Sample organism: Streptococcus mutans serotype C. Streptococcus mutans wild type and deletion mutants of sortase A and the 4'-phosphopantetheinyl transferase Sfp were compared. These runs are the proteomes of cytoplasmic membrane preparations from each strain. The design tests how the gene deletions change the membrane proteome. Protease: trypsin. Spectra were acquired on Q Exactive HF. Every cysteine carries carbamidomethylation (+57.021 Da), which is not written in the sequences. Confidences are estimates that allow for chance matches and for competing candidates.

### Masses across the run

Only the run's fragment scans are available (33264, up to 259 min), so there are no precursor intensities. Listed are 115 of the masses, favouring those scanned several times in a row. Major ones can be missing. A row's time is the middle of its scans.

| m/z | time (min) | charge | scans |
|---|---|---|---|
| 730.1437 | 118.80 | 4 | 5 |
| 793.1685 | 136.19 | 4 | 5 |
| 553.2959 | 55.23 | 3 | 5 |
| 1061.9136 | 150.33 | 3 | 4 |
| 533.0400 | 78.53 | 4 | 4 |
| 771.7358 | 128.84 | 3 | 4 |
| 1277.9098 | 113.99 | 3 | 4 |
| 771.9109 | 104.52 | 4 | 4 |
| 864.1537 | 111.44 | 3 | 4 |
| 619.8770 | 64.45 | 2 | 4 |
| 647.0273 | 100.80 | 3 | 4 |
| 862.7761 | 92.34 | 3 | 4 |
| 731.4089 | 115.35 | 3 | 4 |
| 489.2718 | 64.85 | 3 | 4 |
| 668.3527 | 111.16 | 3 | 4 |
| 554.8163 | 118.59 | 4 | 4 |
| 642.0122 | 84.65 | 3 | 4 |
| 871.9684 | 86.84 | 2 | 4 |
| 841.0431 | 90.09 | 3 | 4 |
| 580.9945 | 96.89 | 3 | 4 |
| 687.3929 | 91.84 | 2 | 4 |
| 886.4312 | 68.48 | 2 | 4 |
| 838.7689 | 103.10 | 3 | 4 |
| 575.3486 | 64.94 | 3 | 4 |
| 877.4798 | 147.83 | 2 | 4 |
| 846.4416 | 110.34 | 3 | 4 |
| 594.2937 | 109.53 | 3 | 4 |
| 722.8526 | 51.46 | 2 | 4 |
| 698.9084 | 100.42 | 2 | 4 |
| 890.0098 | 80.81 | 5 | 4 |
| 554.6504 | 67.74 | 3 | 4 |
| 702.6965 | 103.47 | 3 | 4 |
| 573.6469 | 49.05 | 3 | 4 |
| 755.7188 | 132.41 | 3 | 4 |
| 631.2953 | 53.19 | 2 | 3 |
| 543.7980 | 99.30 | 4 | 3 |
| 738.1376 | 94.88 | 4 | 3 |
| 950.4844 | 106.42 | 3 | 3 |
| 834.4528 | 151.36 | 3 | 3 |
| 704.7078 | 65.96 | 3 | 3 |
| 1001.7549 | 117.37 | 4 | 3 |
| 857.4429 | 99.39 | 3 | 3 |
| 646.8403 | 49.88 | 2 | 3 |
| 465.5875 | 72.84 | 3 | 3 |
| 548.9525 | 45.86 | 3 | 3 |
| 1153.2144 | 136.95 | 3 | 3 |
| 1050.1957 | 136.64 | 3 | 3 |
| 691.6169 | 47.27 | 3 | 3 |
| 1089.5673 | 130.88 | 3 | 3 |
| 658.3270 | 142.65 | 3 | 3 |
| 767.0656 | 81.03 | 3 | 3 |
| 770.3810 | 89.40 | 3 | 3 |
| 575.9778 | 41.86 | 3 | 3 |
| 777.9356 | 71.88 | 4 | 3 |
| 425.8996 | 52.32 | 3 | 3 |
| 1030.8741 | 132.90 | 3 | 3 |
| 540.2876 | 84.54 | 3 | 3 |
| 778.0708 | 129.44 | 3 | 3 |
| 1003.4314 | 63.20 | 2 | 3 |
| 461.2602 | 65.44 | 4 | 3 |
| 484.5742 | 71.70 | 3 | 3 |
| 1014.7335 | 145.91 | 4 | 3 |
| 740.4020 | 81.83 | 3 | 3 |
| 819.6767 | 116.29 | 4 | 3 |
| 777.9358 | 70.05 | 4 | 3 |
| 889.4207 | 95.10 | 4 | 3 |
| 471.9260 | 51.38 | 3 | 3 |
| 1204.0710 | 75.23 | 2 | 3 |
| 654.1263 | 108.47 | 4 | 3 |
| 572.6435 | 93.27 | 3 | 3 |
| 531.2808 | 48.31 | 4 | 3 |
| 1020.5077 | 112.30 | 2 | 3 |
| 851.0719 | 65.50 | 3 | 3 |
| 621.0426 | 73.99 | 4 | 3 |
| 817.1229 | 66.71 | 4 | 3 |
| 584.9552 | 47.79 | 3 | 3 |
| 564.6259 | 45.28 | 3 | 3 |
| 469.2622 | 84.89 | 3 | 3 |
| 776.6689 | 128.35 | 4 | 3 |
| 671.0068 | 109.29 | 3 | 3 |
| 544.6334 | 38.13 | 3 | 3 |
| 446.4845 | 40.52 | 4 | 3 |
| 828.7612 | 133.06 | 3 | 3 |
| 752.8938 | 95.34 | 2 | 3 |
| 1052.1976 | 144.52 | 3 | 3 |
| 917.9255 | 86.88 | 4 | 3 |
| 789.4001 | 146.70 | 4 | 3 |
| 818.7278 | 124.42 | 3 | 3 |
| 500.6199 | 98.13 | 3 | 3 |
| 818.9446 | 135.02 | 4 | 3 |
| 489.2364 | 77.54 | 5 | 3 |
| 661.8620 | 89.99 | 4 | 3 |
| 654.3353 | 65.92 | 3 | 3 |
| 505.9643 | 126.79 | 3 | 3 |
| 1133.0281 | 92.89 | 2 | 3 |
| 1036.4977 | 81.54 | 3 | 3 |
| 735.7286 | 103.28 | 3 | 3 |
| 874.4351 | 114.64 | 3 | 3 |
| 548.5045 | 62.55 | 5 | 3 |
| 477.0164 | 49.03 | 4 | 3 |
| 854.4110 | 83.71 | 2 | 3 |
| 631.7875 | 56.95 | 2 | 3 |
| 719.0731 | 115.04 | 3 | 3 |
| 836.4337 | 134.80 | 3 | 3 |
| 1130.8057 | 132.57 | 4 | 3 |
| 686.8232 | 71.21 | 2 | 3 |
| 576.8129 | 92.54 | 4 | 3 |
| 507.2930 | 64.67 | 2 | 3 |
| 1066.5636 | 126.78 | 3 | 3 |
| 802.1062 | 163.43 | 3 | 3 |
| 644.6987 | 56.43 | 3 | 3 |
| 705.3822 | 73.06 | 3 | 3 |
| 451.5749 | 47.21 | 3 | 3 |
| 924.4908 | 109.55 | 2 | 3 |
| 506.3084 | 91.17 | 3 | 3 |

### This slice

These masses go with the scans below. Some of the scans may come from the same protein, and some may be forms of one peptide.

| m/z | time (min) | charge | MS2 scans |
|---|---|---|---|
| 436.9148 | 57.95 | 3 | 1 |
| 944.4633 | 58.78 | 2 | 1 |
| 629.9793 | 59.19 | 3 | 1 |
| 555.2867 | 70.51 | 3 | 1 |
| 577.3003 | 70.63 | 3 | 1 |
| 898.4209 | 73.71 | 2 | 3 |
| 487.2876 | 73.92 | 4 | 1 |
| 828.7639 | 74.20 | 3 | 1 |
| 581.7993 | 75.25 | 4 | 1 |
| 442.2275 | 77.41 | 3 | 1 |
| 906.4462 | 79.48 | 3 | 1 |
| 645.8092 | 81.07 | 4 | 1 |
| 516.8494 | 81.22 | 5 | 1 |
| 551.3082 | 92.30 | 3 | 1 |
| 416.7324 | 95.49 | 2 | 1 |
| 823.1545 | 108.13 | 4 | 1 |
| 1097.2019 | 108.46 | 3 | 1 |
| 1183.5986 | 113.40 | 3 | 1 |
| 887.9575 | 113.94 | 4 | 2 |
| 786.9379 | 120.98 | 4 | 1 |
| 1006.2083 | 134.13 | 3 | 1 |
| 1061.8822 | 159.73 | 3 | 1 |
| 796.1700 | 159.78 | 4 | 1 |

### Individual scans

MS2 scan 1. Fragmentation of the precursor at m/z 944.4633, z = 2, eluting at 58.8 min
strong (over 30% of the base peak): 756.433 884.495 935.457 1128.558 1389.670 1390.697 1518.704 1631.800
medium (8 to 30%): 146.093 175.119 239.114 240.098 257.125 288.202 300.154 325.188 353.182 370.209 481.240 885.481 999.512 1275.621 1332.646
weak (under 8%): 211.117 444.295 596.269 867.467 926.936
Possible peptides:
#1 QQLEGGFEDQPSQGVLR (confidence 99%)
Interpreted peaks: [(175.119, "y(1)"), (288.202, "y(2)"), (444.295, "y(4)"), (756.433, "y(7)"), (884.495, "y(8)"), (999.512, "y(9)"), (1128.558, "y(10)"), (1275.621, "y(11)"), (1332.646, "y(12)"), (1389.670, "y(13)"), (1518.704, "y(14)"), (1631.800, "y(15)"), (257.125, "b(2)"), (370.209, "b(3)"), (867.467, "y(8)-17"), (239.114, "b(2)-18"), (240.098, "b(2)-17"), (353.182, "b(3)-17"), (481.240, "b(4)-18"), (596.269, "b(6)-17"), (935.457, "precursor-18(2+)"), (300.154, "int. LEG")]

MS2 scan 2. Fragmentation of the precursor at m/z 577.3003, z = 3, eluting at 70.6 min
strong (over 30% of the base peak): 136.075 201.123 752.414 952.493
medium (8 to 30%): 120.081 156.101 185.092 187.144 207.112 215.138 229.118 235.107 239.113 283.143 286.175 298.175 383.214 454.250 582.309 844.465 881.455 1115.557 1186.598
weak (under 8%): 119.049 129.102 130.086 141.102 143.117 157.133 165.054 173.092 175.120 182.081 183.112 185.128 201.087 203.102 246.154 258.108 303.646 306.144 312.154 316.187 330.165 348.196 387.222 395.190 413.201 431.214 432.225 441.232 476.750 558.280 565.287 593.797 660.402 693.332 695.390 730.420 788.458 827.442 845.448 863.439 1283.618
Possible peptides:
#1 DITTLAYAEGLQAHAR (confidence 99%)
Interpreted peaks: [(175.120, "y(1)"), (246.154, "y(2)"), (383.214, "y(3)"), (454.250, "y(4)"), (582.309, "y(5)"), (695.390, "y(6)"), (348.196, "y(6)(2+)"), (752.414, "y(7)"), (881.455, "y(8)"), (441.232, "y(8)(2+)"), (952.493, "y(9)"), (476.750, "y(9)(2+)"), (1115.557, "y(10)"), (558.280, "y(10)(2+)"), (1186.598, "y(11)"), (593.797, "y(11)(2+)"), (229.118, "b(2)"), (330.165, "b(3)"), (431.214, "b(4)"), (565.287, "y(5)-17"), (283.143, "y(5)-17(2+)"), (863.439, "y(8)-18"), (432.225, "y(8)-18(2+)"), (312.154, "b(3)-18"), (413.201, "b(4)-18"), (201.123, "a(2)"), (157.133, "int. LA-28"), (173.092, "int. AE-28"), (185.092, "int. TT-18"), (185.128, "int. LA"), (187.144, "int. IT-28"), (201.087, "int. AE"), (203.102, "int. TT"), (207.112, "int. AY-28"), (215.138, "int. IT"), (235.107, "int. AY"), (258.108, "int. AEG"), (286.175, "int. TLA"), (298.175, "int. ITT-18"), (306.144, "int. AYA"), (316.187, "int. ITT"), (387.222, "int. TTLA"), (136.075, "imm. Y")]

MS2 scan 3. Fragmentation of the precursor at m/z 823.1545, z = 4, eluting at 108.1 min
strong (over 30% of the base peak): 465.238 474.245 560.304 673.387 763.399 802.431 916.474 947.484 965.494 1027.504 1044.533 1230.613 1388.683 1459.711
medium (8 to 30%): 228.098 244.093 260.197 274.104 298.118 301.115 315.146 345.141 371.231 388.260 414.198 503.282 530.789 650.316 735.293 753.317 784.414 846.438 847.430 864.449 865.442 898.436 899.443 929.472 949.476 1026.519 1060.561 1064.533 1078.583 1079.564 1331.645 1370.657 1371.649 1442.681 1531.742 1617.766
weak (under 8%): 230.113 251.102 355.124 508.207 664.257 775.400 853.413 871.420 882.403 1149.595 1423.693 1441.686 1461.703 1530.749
Possible peptides:
#1 ATSKFDLTTIATGDYSSAAGTWQNELGDQLK (confidence 99%)
Interpreted peaks: [(260.197, "y(2)"), (388.260, "y(3)"), (503.282, "y(4)"), (560.304, "y(5)"), (673.387, "y(6)"), (802.431, "y(7)"), (916.474, "y(8)"), (1044.533, "y(9)"), (1230.613, "y(10)"), (1331.645, "y(11)"), (1388.683, "y(12)"), (1459.711, "y(13)"), (1530.749, "y(14)"), (650.316, "b(6)"), (763.399, "b(7)"), (864.449, "b(8)"), (965.494, "b(9)"), (1078.583, "b(10)"), (371.231, "y(3)-17"), (784.414, "y(7)-18"), (899.443, "y(8)-17"), (1026.519, "y(9)-18"), (1027.504, "y(9)-17"), (1370.657, "y(12)-18"), (1371.649, "y(12)-17"), (1442.681, "y(13)-17"), (846.438, "b(8)-18"), (847.430, "b(8)-17"), (947.484, "b(9)-18"), (474.245, "b(9)-18(2+)"), (1060.561, "b(10)-18"), (530.789, "b(10)-18(2+)"), (871.420, "b(17)-18(2+)"), (230.113, "int. ATG"), (244.093, "int. NE"), (251.102, "int. YS"), (274.104, "int. TGD"), (301.115, "int. GDQ"), (315.146, "int. WQ"), (345.141, "int. ATGD"), (414.198, "int. NELG")]

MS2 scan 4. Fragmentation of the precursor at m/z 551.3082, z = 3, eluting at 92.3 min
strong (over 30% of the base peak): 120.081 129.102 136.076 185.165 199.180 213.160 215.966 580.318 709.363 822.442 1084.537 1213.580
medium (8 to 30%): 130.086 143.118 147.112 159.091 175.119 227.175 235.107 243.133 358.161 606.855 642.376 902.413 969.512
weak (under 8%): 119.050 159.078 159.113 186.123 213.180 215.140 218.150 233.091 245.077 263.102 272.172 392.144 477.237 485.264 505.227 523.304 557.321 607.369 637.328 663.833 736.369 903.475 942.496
Possible peptides:
#1 VLILEDFIEGGKYR (confidence 99%)
Interpreted peaks: [(175.119, "y(1)"), (523.304, "y(4)"), (580.318, "y(5)"), (709.363, "y(6)"), (822.442, "y(7)"), (969.512, "y(8)"), (485.264, "y(8)(2+)"), (1084.537, "y(9)"), (1213.580, "y(10)"), (663.833, "y(11)(2+)"), (213.160, "b(2)"), (185.165, "a(2)"), (186.123, "int. GK"), (199.180, "int. LI-28"), (215.140, "int. LE-28"), (227.175, "int. LI"), (235.107, "int. DF-28"), (243.133, "int. LE"), (245.077, "int. ED"), (263.102, "int. DF"), (358.161, "int. LED"), (392.144, "int. EDF"), (505.227, "int. LEDF"), (120.081, "imm. F"), (136.076, "imm. Y")]

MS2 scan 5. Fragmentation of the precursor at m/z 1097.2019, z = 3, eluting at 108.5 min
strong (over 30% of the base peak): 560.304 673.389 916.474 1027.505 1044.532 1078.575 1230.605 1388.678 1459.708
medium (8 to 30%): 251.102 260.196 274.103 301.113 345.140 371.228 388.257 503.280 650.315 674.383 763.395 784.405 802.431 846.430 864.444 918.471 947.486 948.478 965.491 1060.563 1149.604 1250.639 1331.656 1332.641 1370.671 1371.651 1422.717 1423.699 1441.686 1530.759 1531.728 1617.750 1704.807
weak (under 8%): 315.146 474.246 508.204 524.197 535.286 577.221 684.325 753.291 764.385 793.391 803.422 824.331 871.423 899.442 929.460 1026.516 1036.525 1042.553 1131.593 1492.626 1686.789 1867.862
The same neutral mass as scan 3, in a different charge state and at about the same time. Recurring here: that scan's y(7), y(8), y(9), y(10), y(11), y(12), y(13) and y(14).
Possible peptides:
#1 ATSKFDLTTIATGDYSSAAGTWQNELGDQLK (confidence 99%)
Interpreted peaks: [(260.196, "y(2)"), (388.257, "y(3)"), (503.280, "y(4)"), (560.304, "y(5)"), (673.389, "y(6)"), (802.431, "y(7)"), (916.474, "y(8)"), (1044.532, "y(9)"), (1230.605, "y(10)"), (1331.656, "y(11)"), (1388.678, "y(12)"), (1459.708, "y(13)"), (1530.759, "y(14)"), (1704.807, "y(16)"), (1867.862, "y(17)"), (535.286, "b(5)"), (650.315, "b(6)"), (763.395, "b(7)"), (864.444, "b(8)"), (965.491, "b(9)"), (1078.575, "b(10)"), (1149.604, "b(11)"), (1422.717, "b(14)"), (793.391, "b(15)(2+)"), (371.228, "y(3)-17"), (899.442, "y(8)-17"), (1026.516, "y(9)-18"), (1027.505, "y(9)-17"), (1370.671, "y(12)-18"), (1371.651, "y(12)-17"), (1441.686, "y(13)-18"), (1686.789, "y(16)-18"), (846.430, "b(8)-18"), (947.486, "b(9)-18"), (948.478, "b(9)-17"), (474.246, "b(9)-18(2+)"), (1060.563, "b(10)-18"), (1131.593, "b(11)-18"), (871.423, "b(17)-18(2+)"), (251.102, "int. YS"), (274.103, "int. TGD"), (301.113, "int. GDQ"), (315.146, "int. WQ"), (345.140, "int. ATGD")]

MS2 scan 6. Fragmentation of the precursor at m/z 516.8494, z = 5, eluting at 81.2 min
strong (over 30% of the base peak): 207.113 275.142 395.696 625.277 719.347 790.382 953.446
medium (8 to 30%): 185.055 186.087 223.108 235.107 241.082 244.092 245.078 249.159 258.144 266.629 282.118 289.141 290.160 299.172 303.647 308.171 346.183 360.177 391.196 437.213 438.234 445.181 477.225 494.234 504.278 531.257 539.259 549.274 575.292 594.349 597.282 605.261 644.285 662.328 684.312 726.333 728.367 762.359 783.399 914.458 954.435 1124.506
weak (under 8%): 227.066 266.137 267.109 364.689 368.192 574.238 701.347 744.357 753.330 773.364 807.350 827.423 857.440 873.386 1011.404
Possible peptides:
#1 GLHEGMQEEIKDFIYAGSHYQK (confidence 99%)
Interpreted peaks: [(438.234, "y(3)"), (575.292, "y(4)"), (662.328, "y(5)"), (719.347, "y(6)"), (360.177, "y(6)(2+)"), (790.382, "y(7)"), (395.696, "y(7)(2+)"), (953.446, "y(8)"), (477.225, "y(8)(2+)"), (308.171, "b(3)"), (437.213, "b(4)"), (494.234, "b(5)"), (625.277, "b(6)"), (753.330, "b(7)"), (1124.506, "b(10)"), (684.312, "b(12)(2+)"), (258.144, "y(2)-17"), (773.364, "y(7)-17"), (290.160, "b(3)-18"), (597.282, "a(6)"), (207.113, "int. YA-28"), (235.107, "int. YA"), (267.109, "int. HE"), (282.118, "int. GSH"), (391.196, "int. KDF"), (445.181, "int. GSHY"), (504.278, "int. IKDF")]

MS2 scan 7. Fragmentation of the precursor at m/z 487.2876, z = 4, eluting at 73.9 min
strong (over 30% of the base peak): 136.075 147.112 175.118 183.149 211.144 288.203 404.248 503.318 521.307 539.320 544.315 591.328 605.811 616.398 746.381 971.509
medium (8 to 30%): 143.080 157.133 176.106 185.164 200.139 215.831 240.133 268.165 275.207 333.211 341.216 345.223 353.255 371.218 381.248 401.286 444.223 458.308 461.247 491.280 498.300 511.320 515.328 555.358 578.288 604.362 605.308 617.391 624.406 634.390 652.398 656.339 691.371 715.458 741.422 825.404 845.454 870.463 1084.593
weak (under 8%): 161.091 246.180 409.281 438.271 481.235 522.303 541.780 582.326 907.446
Possible peptides:
#1 TGPLIGIIPITEHLSEKK (confidence 99%)
Interpreted peaks: [(147.112, "y(1)"), (275.207, "y(2)"), (404.248, "y(3)"), (491.280, "y(4)"), (604.362, "y(5)"), (741.422, "y(6)"), (371.218, "y(6)(2+)"), (870.463, "y(7)"), (971.509, "y(8)"), (1084.593, "y(9)"), (591.328, "y(10)(2+)"), (539.320, "b(6)"), (652.398, "b(7)"), (582.326, "y(10)-18(2+)"), (521.307, "b(6)-18"), (634.390, "b(7)-18"), (511.320, "a(6)"), (624.406, "a(7)"), (268.165, "int. GPL"), (381.248, "int. GPLI"), (481.235, "int. ITEH"), (578.288, "int. PITEH"), (691.371, "int. PITEHL")]
Probable second peptide in the scan: KFANIGDVIVASVK/3 at m/z 487.62, with y(2) 246.180, y(3) 333.211, b(4) 461.247, y(5) 503.318, y(6) 616.398, b(7) 746.381

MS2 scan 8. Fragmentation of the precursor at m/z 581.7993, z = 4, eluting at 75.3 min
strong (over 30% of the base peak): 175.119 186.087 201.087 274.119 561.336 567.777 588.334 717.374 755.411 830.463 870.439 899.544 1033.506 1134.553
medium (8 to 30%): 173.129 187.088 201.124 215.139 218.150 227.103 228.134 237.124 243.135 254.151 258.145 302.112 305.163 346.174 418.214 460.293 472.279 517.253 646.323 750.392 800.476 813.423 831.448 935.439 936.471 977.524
Possible peptides: no reliable match

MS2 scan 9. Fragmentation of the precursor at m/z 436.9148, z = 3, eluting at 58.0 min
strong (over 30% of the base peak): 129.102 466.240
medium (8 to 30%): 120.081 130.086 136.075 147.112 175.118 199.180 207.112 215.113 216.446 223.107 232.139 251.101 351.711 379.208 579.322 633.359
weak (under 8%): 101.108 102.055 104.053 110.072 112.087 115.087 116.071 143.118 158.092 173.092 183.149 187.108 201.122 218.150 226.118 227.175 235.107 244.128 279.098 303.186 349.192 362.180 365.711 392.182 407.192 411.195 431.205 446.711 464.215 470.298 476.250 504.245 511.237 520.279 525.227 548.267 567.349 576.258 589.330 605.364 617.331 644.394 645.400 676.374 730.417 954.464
Possible peptides:
#1 LLKDYPISFGR (confidence 99%)
Interpreted peaks: [(175.118, "y(1)"), (232.139, "y(2)"), (379.208, "y(3)"), (466.240, "y(4)"), (579.322, "y(5)"), (676.374, "y(6)"), (954.464, "y(8)"), (227.175, "b(2)"), (470.298, "b(4)"), (633.359, "b(5)"), (730.417, "b(6)"), (365.711, "b(6)(2+)"), (158.092, "y(1)-17"), (215.113, "y(2)-17"), (362.180, "y(3)-17"), (199.180, "a(2)"), (605.364, "a(5)"), (201.122, "int. IS"), (207.112, "int. SF-28"), (235.107, "int. SF"), (244.128, "int. KD"), (251.101, "int. DY-28"), (279.098, "int. DY"), (407.192, "int. KDY"), (504.245, "int. KDYP"), (520.279, "int. LKDY"), (101.108, "imm. K"), (112.087, "imm. R-17"), (120.081, "imm. F"), (136.075, "imm. Y")]

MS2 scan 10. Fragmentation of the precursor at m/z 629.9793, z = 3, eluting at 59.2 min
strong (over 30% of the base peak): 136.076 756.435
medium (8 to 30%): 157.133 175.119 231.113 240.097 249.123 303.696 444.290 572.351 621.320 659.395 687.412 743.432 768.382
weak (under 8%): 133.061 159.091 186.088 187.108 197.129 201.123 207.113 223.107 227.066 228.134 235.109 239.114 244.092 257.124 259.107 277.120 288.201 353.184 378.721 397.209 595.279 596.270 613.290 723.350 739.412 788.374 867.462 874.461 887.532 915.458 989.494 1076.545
Same neutral mass as scan 1, in a different charge state and at about the same time. Recurring here: that scan's b(2), y(1), y(2), y(4) and y(7).
Possible peptides:
#1 QQLEGGFEDQPSQGVLR (confidence 99%)
Interpreted peaks: [(175.119, "y(1)"), (288.201, "y(2)"), (444.290, "y(4)"), (572.351, "y(5)"), (756.435, "y(7)"), (378.721, "y(7)(2+)"), (257.124, "b(2)"), (613.290, "b(6)"), (739.412, "y(7)-17"), (867.462, "y(8)-17"), (239.114, "b(2)-18"), (240.097, "b(2)-17"), (353.184, "b(3)-17"), (595.279, "b(6)-18"), (596.270, "b(6)-17"), (186.088, "int. QG"), (244.092, "int. DQ"), (249.123, "int. FE-28"), (259.107, "int. FE-18"), (277.120, "int. FE")]
Probable second peptide in the scan: EIKTNSDLAFFNGTTTK/3 at m/z 629.65, with y(6) 621.320, y(7) 768.382, b(7) 788.374, y(8) 915.458

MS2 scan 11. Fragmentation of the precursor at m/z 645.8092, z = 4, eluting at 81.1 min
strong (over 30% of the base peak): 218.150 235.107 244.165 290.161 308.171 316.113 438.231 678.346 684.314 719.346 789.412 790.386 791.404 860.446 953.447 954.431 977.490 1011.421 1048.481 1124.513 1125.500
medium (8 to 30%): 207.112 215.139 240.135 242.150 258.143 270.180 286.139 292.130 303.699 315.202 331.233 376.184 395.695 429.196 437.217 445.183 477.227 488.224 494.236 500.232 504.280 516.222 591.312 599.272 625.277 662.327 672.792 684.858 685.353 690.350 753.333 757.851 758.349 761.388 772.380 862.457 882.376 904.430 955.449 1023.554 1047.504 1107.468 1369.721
The same neutral mass as scan 6, at another charge and at about the same time. The peaks in common include that scan's b(12)(2+), y(3), y(5), y(6), y(7), y(7)(2+), y(8) and y(8)(2+).
Possible peptides:
#1 GLHEGMQEEIKDFIYAGSHYQK (confidence 99%)
Interpreted peaks: [(438.231, "y(3)"), (662.327, "y(5)"), (719.346, "y(6)"), (790.386, "y(7)"), (395.695, "y(7)(2+)"), (953.447, "y(8)"), (477.227, "y(8)(2+)"), (758.349, "y(19)(3+)"), (308.171, "b(3)"), (437.217, "b(4)"), (494.236, "b(5)"), (625.277, "b(6)"), (753.333, "b(7)"), (882.376, "b(8)"), (1011.421, "b(9)"), (1124.513, "b(10)"), (684.314, "b(12)(2+)"), (757.851, "b(13)(2+)"), (258.143, "y(2)-17"), (772.380, "y(7)-18"), (290.161, "b(3)-18"), (1107.468, "b(10)-17"), (292.130, "int. YAG"), (376.184, "int. DFI"), (445.183, "int. GSHY"), (500.232, "int. QEEI"), (504.280, "int. IKDF"), (516.222, "int. SHYQ")]
Probable second peptide in the scan: VADEKFVAVDALSFEAPK/3 at m/z 646.01, with y(2) 244.165, b(3) 286.139, y(3) 315.202, y(5) 591.312, y(6) 678.346, b(6) 690.350, b(7) 789.412, b(8) 860.446, y(9) 977.490

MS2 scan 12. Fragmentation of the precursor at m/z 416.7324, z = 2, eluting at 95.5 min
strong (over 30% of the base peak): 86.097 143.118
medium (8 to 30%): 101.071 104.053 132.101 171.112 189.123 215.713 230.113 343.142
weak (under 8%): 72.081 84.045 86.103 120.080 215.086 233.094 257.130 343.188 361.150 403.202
Possible peptides:
#1 GLMTQLGI (confidence 95%)
Interpreted peaks: [(132.101, "y(1)"), (189.123, "y(2)"), (171.112, "b(2)"), (403.202, "b(4)"), (143.118, "a(2)"), (215.086, "int. MT-18"), (230.113, "int. TQ"), (233.094, "int. MT"), (84.045, "imm. Q-17"), (86.097, "imm. L/I"), (101.071, "imm. Q"), (104.053, "imm. M")]

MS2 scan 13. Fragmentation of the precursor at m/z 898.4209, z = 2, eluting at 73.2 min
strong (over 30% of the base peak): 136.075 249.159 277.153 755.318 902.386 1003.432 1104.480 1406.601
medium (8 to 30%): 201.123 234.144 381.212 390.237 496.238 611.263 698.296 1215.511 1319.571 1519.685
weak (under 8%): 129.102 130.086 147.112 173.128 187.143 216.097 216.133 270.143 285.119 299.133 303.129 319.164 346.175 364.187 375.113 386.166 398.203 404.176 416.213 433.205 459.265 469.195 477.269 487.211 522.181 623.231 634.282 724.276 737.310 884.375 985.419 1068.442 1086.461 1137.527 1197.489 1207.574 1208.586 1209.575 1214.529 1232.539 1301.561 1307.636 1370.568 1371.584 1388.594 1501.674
Possible peptides:
#1 LYISSQTTFGSDDFSK (confidence 99%)
Interpreted peaks: [(147.112, "y(1)"), (234.144, "y(2)"), (381.212, "y(3)"), (496.238, "y(4)"), (611.263, "y(5)"), (698.296, "y(6)"), (755.318, "y(7)"), (902.386, "y(8)"), (1003.432, "y(9)"), (1104.480, "y(10)"), (1232.539, "y(11)"), (1319.571, "y(12)"), (1406.601, "y(13)"), (1519.685, "y(14)"), (277.153, "b(2)"), (390.237, "b(3)"), (477.269, "b(4)"), (129.102, "y(1)-18"), (130.086, "y(1)-17"), (216.133, "y(2)-18"), (364.187, "y(3)-17"), (737.310, "y(7)-18"), (884.375, "y(8)-18"), (985.419, "y(9)-18"), (1086.461, "y(10)-18"), (1214.529, "y(11)-18"), (1215.511, "y(11)-17"), (1301.561, "y(12)-18"), (1388.594, "y(13)-18"), (1501.674, "y(14)-18"), (249.159, "a(2)"), (173.128, "int. IS-28"), (201.123, "int. IS"), (216.097, "int. SQ"), (285.119, "int. SSQ-18"), (303.129, "int. SSQ"), (375.113, "int. GSDD"), (404.176, "int. SSQT"), (416.213, "int. ISSQ"), (136.075, "imm. Y")]

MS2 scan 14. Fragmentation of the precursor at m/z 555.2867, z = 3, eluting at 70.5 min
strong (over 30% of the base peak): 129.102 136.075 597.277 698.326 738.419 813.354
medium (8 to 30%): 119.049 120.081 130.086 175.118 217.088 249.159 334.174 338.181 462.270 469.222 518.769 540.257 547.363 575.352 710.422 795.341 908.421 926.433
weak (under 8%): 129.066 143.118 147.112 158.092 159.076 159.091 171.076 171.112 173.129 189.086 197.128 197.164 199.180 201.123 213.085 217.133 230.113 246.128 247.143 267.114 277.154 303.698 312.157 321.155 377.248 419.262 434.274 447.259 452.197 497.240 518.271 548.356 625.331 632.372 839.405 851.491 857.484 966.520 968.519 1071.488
Possible peptides:
#1 KLGYIYLDTGAMYR (confidence 99%)
Interpreted peaks: [(175.118, "y(1)"), (338.181, "y(2)"), (469.222, "y(3)"), (540.257, "y(4)"), (597.277, "y(5)"), (698.326, "y(6)"), (813.354, "y(7)"), (926.433, "y(8)"), (462.270, "b(4)"), (575.352, "b(5)"), (738.419, "b(6)"), (851.491, "b(7)"), (966.520, "b(8)"), (158.092, "y(1)-17"), (321.155, "y(2)-17"), (452.197, "y(3)-17"), (795.341, "y(7)-18"), (908.421, "y(8)-18"), (1071.488, "y(9)-18"), (434.274, "a(4)"), (710.422, "a(6)"), (129.066, "int. GA"), (143.118, "int. LG-28"), (159.076, "int. TG"), (171.112, "int. LG"), (230.113, "int. TGA"), (249.159, "int. YI-28"), (277.154, "int. YI"), (334.174, "int. LGY"), (447.259, "int. LGYI"), (497.240, "int. GYIY"), (136.075, "imm. Y")]

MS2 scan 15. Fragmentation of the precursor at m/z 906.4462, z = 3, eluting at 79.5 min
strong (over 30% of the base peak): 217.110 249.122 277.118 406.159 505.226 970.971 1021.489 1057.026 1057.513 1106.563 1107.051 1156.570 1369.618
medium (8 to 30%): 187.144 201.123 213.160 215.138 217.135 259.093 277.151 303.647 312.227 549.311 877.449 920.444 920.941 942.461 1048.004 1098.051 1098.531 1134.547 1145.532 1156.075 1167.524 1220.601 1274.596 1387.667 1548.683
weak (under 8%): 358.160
Possible peptides:
#1 FEEVVATTSLNRPGASDYTENFIR as its M+1 isotope (confidence 90%)
Interpreted peaks: [(549.311, "y(4)"), (942.461, "y(7)"), (1057.513, "y(8)"), (1369.618, "y(12)"), (920.444, "y(16)(2+)"), (970.971, "y(17)(2+)"), (1021.489, "y(18)(2+)"), (1057.026, "y(19)(2+)"), (1106.563, "y(20)(2+)"), (1156.075, "y(21)(2+)"), (1220.601, "y(22)(2+)"), (277.118, "b(2)"), (406.159, "b(3)"), (505.226, "b(4)"), (1048.004, "y(19)-18(2+)"), (1098.051, "y(20)-17(2+)"), (249.122, "a(2)"), (201.123, "int. SL"), (259.093, "int. EE"), (358.160, "int. EEV"), (920.941, "y(16)(2+) isotope"), (1156.570, "y(21)(2+) isotope")]

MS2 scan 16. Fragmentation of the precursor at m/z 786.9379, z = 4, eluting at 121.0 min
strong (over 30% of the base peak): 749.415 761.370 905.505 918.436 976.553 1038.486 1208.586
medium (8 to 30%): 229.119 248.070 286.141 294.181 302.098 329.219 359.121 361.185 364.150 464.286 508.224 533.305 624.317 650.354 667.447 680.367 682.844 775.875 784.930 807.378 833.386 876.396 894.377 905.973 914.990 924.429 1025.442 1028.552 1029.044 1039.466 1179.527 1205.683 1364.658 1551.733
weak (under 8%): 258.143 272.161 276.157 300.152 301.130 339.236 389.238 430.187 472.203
Possible peptides:
#1 KISPLKPAADAITFDTTGIDIAGVVNFIEK (confidence 90%)
Interpreted peaks: [(276.157, "y(2)"), (389.238, "y(3)"), (650.354, "y(5)"), (749.415, "y(6)"), (905.505, "y(8)"), (976.553, "y(9)"), (329.219, "b(3)"), (667.447, "b(6)"), (784.930, "b(15)(2+)"), (1028.552, "b(20)(2+)"), (258.143, "y(2)-18"), (905.973, "b(18)-17(2+)"), (272.161, "int. TGI"), (286.141, "int. GID"), (300.152, "int. DAI"), (339.236, "int. PLK"), (361.185, "int. VNF"), (364.150, "int. TFD")]

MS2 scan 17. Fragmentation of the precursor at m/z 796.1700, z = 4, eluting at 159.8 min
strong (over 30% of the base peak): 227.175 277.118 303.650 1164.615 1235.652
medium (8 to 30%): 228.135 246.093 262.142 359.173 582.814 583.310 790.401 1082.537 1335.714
Possible peptides:
#1 IIIAQDVESMFELMNLVAPEHLEIAIDK (confidence 60%)
Interpreted peaks: [(262.142, "y(2)"), (1164.615, "y(10)"), (582.814, "y(10)(2+)"), (1235.652, "y(11)"), (227.175, "b(2)"), (1082.537, "b(10)-18"), (228.135, "int. NL"), (277.118, "int. FE"), (359.173, "int. LMN")]

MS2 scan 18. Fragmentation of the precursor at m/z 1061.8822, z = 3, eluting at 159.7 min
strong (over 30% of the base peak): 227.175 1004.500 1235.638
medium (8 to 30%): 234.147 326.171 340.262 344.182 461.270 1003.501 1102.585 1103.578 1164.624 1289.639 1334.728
Possible peptides:
#1 IIIAQDVESMFELMN[Deamidated]LVAPEHLEIAIDK as its M+1 isotope (confidence 35%)
#2 IIIAQ[Deamidated]DVESMFELMNLVAPEHLEIAIDK as its M+1 isotope (confidence 10%)
#3 IIIAQDVESMFELMNLVAPEHLEIAIDK as its M+2 isotope (confidence 10%)
A deamidated peptide is hard to tell from a heavier isotope of the unmodified one.
Interpreted peaks (top candidate): [(1164.624, "y(10)"), (1334.728, "y(12)"), (227.175, "b(2)"), (340.262, "b(3)")]

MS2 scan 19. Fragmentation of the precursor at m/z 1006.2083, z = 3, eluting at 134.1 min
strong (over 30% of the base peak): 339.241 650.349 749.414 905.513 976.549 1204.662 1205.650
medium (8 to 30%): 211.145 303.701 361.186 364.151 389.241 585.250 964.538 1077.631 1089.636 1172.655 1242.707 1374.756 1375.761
Compared with scan 16, the neutral mass is about 128.12 Da lighter. Recurring here: scan 16's y(3), y(5), y(6), y(8) and y(9).
Possible peptides:
#1 ISPLKPAADAITFDTTGIDIAGVVNFIEK (confidence 90%)
Interpreted peaks: [(389.241, "y(3)"), (650.349, "y(5)"), (749.414, "y(6)"), (905.513, "y(8)"), (976.549, "y(9)"), (1089.636, "y(10)"), (1204.662, "y(11)"), (1374.756, "y(13)"), (964.538, "b(10)"), (1077.631, "b(11)"), (211.145, "int. PL"), (339.241, "int. PLK"), (361.186, "int. VNF"), (364.151, "int. TFD"), (1375.761, "y(13) isotope")]

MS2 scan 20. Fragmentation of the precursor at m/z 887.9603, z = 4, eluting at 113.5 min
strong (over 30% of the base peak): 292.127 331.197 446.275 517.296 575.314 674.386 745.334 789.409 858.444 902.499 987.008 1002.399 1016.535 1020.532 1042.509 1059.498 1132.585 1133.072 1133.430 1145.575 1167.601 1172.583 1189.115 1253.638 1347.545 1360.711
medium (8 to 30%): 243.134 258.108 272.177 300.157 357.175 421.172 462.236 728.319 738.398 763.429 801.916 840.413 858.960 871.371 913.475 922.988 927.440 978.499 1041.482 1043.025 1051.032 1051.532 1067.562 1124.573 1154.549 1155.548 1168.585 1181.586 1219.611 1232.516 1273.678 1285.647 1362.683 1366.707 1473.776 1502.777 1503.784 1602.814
Possible peptides:
#1 LTGTNEEISNILYQEQLELSKENLDVEATVR (confidence 90%)
Interpreted peaks: [(446.275, "y(4)"), (575.314, "y(5)"), (674.386, "y(6)"), (789.409, "y(7)"), (902.499, "y(8)"), (1016.535, "y(9)"), (1145.575, "y(10)"), (1273.678, "y(11)"), (1360.711, "y(12)"), (1473.776, "y(13)"), (1602.814, "y(14)"), (801.916, "y(14)(2+)"), (987.008, "y(17)(2+)"), (1051.032, "y(18)(2+)"), (1132.585, "y(19)(2+)"), (1189.115, "y(20)(2+)"), (978.499, "y(25)(3+)"), (745.334, "b(7)"), (1059.498, "b(10)"), (1172.583, "b(11)"), (1285.647, "b(12)"), (913.475, "y(16)-18(2+)"), (1042.509, "y(18)-17(2+)"), (728.319, "b(7)-17"), (840.413, "b(8)-18"), (927.440, "b(9)-18"), (1041.482, "b(10)-18"), (1154.549, "b(11)-18"), (1155.548, "b(11)-17"), (243.134, "int. EI"), (258.108, "int. QE"), (292.127, "int. YQ"), (300.157, "int. VEA"), (357.175, "int. ENL"), (421.172, "int. YQE"), (1051.532, "y(18)(2+) isotope")]

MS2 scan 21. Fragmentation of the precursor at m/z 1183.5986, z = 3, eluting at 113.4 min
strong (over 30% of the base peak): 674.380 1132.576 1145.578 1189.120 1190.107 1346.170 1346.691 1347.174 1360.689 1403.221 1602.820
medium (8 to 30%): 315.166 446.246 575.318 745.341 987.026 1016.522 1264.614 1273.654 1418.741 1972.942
The same neutral mass as scan 20, in a different charge state and at about the same time. The peaks in common include that scan's y(9), y(10), y(11), y(12), y(14), y(17)(2+), y(19)(2+) and y(20)(2+).
Possible peptides:
#1 LTGTNEEISNILYQEQLELSKENLDVEATVR (confidence 90%)
Interpreted peaks: [(575.318, "y(5)"), (674.380, "y(6)"), (1016.522, "y(9)"), (1145.578, "y(10)"), (1273.654, "y(11)"), (1360.689, "y(12)"), (1602.820, "y(14)"), (987.026, "y(17)(2+)"), (1132.576, "y(19)(2+)"), (1189.120, "y(20)(2+)"), (1346.170, "y(23)(2+)"), (745.341, "b(7)"), (315.166, "int. ISN")]

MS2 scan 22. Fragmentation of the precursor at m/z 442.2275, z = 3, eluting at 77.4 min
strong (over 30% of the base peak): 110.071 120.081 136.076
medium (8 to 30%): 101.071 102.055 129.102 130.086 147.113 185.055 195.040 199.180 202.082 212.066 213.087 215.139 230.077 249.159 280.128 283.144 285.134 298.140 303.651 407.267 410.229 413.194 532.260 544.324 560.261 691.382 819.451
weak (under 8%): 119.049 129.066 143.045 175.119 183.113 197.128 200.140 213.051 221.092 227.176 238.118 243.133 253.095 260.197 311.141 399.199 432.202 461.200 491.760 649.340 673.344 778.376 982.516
Possible peptides:
#1 DNLYGAFHFIK (confidence 99%)
Interpreted peaks: [(147.113, "y(1)"), (260.197, "y(2)"), (407.267, "y(3)"), (544.324, "y(4)"), (819.451, "y(7)"), (410.229, "y(7)(2+)"), (982.516, "y(8)"), (491.760, "y(8)(2+)"), (230.077, "b(2)"), (129.102, "y(1)-18"), (130.086, "y(1)-17"), (212.066, "b(2)-18"), (213.051, "b(2)-17"), (202.082, "a(2)"), (101.071, "int. GA-28"), (129.066, "int. GA"), (221.092, "int. YG"), (285.134, "int. FH"), (413.194, "int. GAFH"), (432.202, "int. FHF"), (110.071, "imm. H"), (120.081, "imm. F"), (136.076, "imm. Y")]

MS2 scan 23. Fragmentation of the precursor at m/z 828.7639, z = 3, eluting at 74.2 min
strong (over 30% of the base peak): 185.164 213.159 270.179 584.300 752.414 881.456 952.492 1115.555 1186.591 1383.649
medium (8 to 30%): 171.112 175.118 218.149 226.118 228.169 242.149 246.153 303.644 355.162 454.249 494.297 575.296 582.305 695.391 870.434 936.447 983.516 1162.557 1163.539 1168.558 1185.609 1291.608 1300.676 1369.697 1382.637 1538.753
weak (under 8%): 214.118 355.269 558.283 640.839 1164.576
Relative to scan 2, the neutral mass is about 754.39 Da heavier. Recurring here: scan 2's y(5), y(6), y(7), y(8), y(9), y(10), y(10)(2+) and y(11). Moved by the same mass: scan 2's b(2) to 983.516 (b(10) here), b(4) to 1185.609 (b(12) here).
Possible peptides:
#1 AAVNAAEKDITTLAYAEGLQAHAR (confidence 99%)
Interpreted peaks: [(175.118, "y(1)"), (246.153, "y(2)"), (454.249, "y(4)"), (582.305, "y(5)"), (695.391, "y(6)"), (752.414, "y(7)"), (881.456, "y(8)"), (952.492, "y(9)"), (1115.555, "y(10)"), (558.283, "y(10)(2+)"), (1186.591, "y(11)"), (242.149, "b(3)"), (870.434, "b(9)"), (983.516, "b(10)"), (1185.609, "b(12)"), (584.300, "b(12)-18(2+)"), (640.839, "b(13)-18(2+)"), (171.112, "int. AV"), (214.118, "int. VN")]

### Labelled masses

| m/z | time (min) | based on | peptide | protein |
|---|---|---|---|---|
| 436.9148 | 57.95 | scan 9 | LLKDYPISFGR | cmk |
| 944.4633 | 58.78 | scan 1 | QQLEGGFEDQPSQGVLR | a variant or close relative of hisD |
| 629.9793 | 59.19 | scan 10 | QQLEGGFEDQPSQGVLR | a variant or close relative of hisD |
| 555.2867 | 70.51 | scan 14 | KLGYIYLDTGAMYR | a variant or close relative of cmk |
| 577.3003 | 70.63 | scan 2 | DITTLAYAEGLQAHAR | hisD |
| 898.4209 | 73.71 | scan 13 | LYISSQTTFGSDDFSK | DUF6287 domain-containing protein (A0A0H5ATQ9) |
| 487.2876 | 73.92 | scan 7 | TGPLIGIIPITEHLSEKK | Cys-tRNA(Pro)/Cys-tRNA(Cys) deacylase (A0AAX1K4T4) |
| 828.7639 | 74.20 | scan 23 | AAVNAAEKDITTLAYAEGLQAHAR | hisD |
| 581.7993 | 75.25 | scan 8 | unlabelled | - |
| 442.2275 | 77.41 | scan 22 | DNLYGAFHFIK | DNA polymerase III subunit alpha (A0AAX1K3L9) |
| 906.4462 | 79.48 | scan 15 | FEEVVATTSLNRPGASDYTENFIR as its M+1 isotope | DNA polymerase III subunit alpha (A0AAX1K3L9) |
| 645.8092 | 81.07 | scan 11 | GLHEGMQEEIKDFIYAGSHYQK | trpA |
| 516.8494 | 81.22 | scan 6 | GLHEGMQEEIKDFIYAGSHYQK | trpA |
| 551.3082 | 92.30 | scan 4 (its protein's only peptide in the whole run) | VLILEDFIEGGKYR | CapA family protein (A0AAX1K4B7) (rests on one peptide) |
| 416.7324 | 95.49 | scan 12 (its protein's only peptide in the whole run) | GLMTQLGI | LytTR family transcriptional regulator DNA-binding domain-containing protein (A0AAX1K1C5) (rests on one peptide) |
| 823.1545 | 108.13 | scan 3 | ATSKFDLTTIATGDYSSAAGTWQNELGDQLK | DUF6287 domain-containing protein (A0A0H5ATQ9) |
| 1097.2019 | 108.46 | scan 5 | ATSKFDLTTIATGDYSSAAGTWQNELGDQLK | DUF6287 domain-containing protein (A0A0H5ATQ9) |
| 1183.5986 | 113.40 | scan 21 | LTGTNEEISNILYQEQLELSKENLDVEATVR | a variant or close relative of hisD |
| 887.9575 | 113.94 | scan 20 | LTGTNEEISNILYQEQLELSKENLDVEATVR | a variant or close relative of hisD |
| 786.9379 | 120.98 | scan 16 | KISPLKPAADAITFDTTGIDIAGVVNFIEK | cmk |
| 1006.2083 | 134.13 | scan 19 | ISPLKPAADAITFDTTGIDIAGVVNFIEK | cmk |
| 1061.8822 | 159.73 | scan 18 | IIIAQDVESMFELMN[Deamidated]LVAPEHLEIAIDK as its M+1 isotope (only a guess) | hisD, if the peptide is right |
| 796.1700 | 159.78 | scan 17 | IIIAQDVESMFELMNLVAPEHLEIAIDK (uncertain) | hisD, if the peptide is right |

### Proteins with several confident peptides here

- Scans 1, 2, 10, 20, 21 and 23: 4 peptides of Histidinol dehydrogenase (hisD, Q8DTQ7) or of its close relatives. Scans 17 and 18 may belong here too.
- Scans 3, 5 and 13: 2 peptides of DUF6287 domain-containing protein (A0A0H5ATQ9). These scans cover residues 75-105 and 179-194 of its 202 residues.
- Scans 9, 14, 16 and 19: 4 peptides of Cytidylate kinase (cmk, Q8DV23) or of its close relatives.
- Scans 15 and 22: 2 peptides of DNA polymerase III subunit alpha (IGS65_002345, A0AAX1K3L9). These scans cover residues 41-51 and 559-582 of its 1034 residues.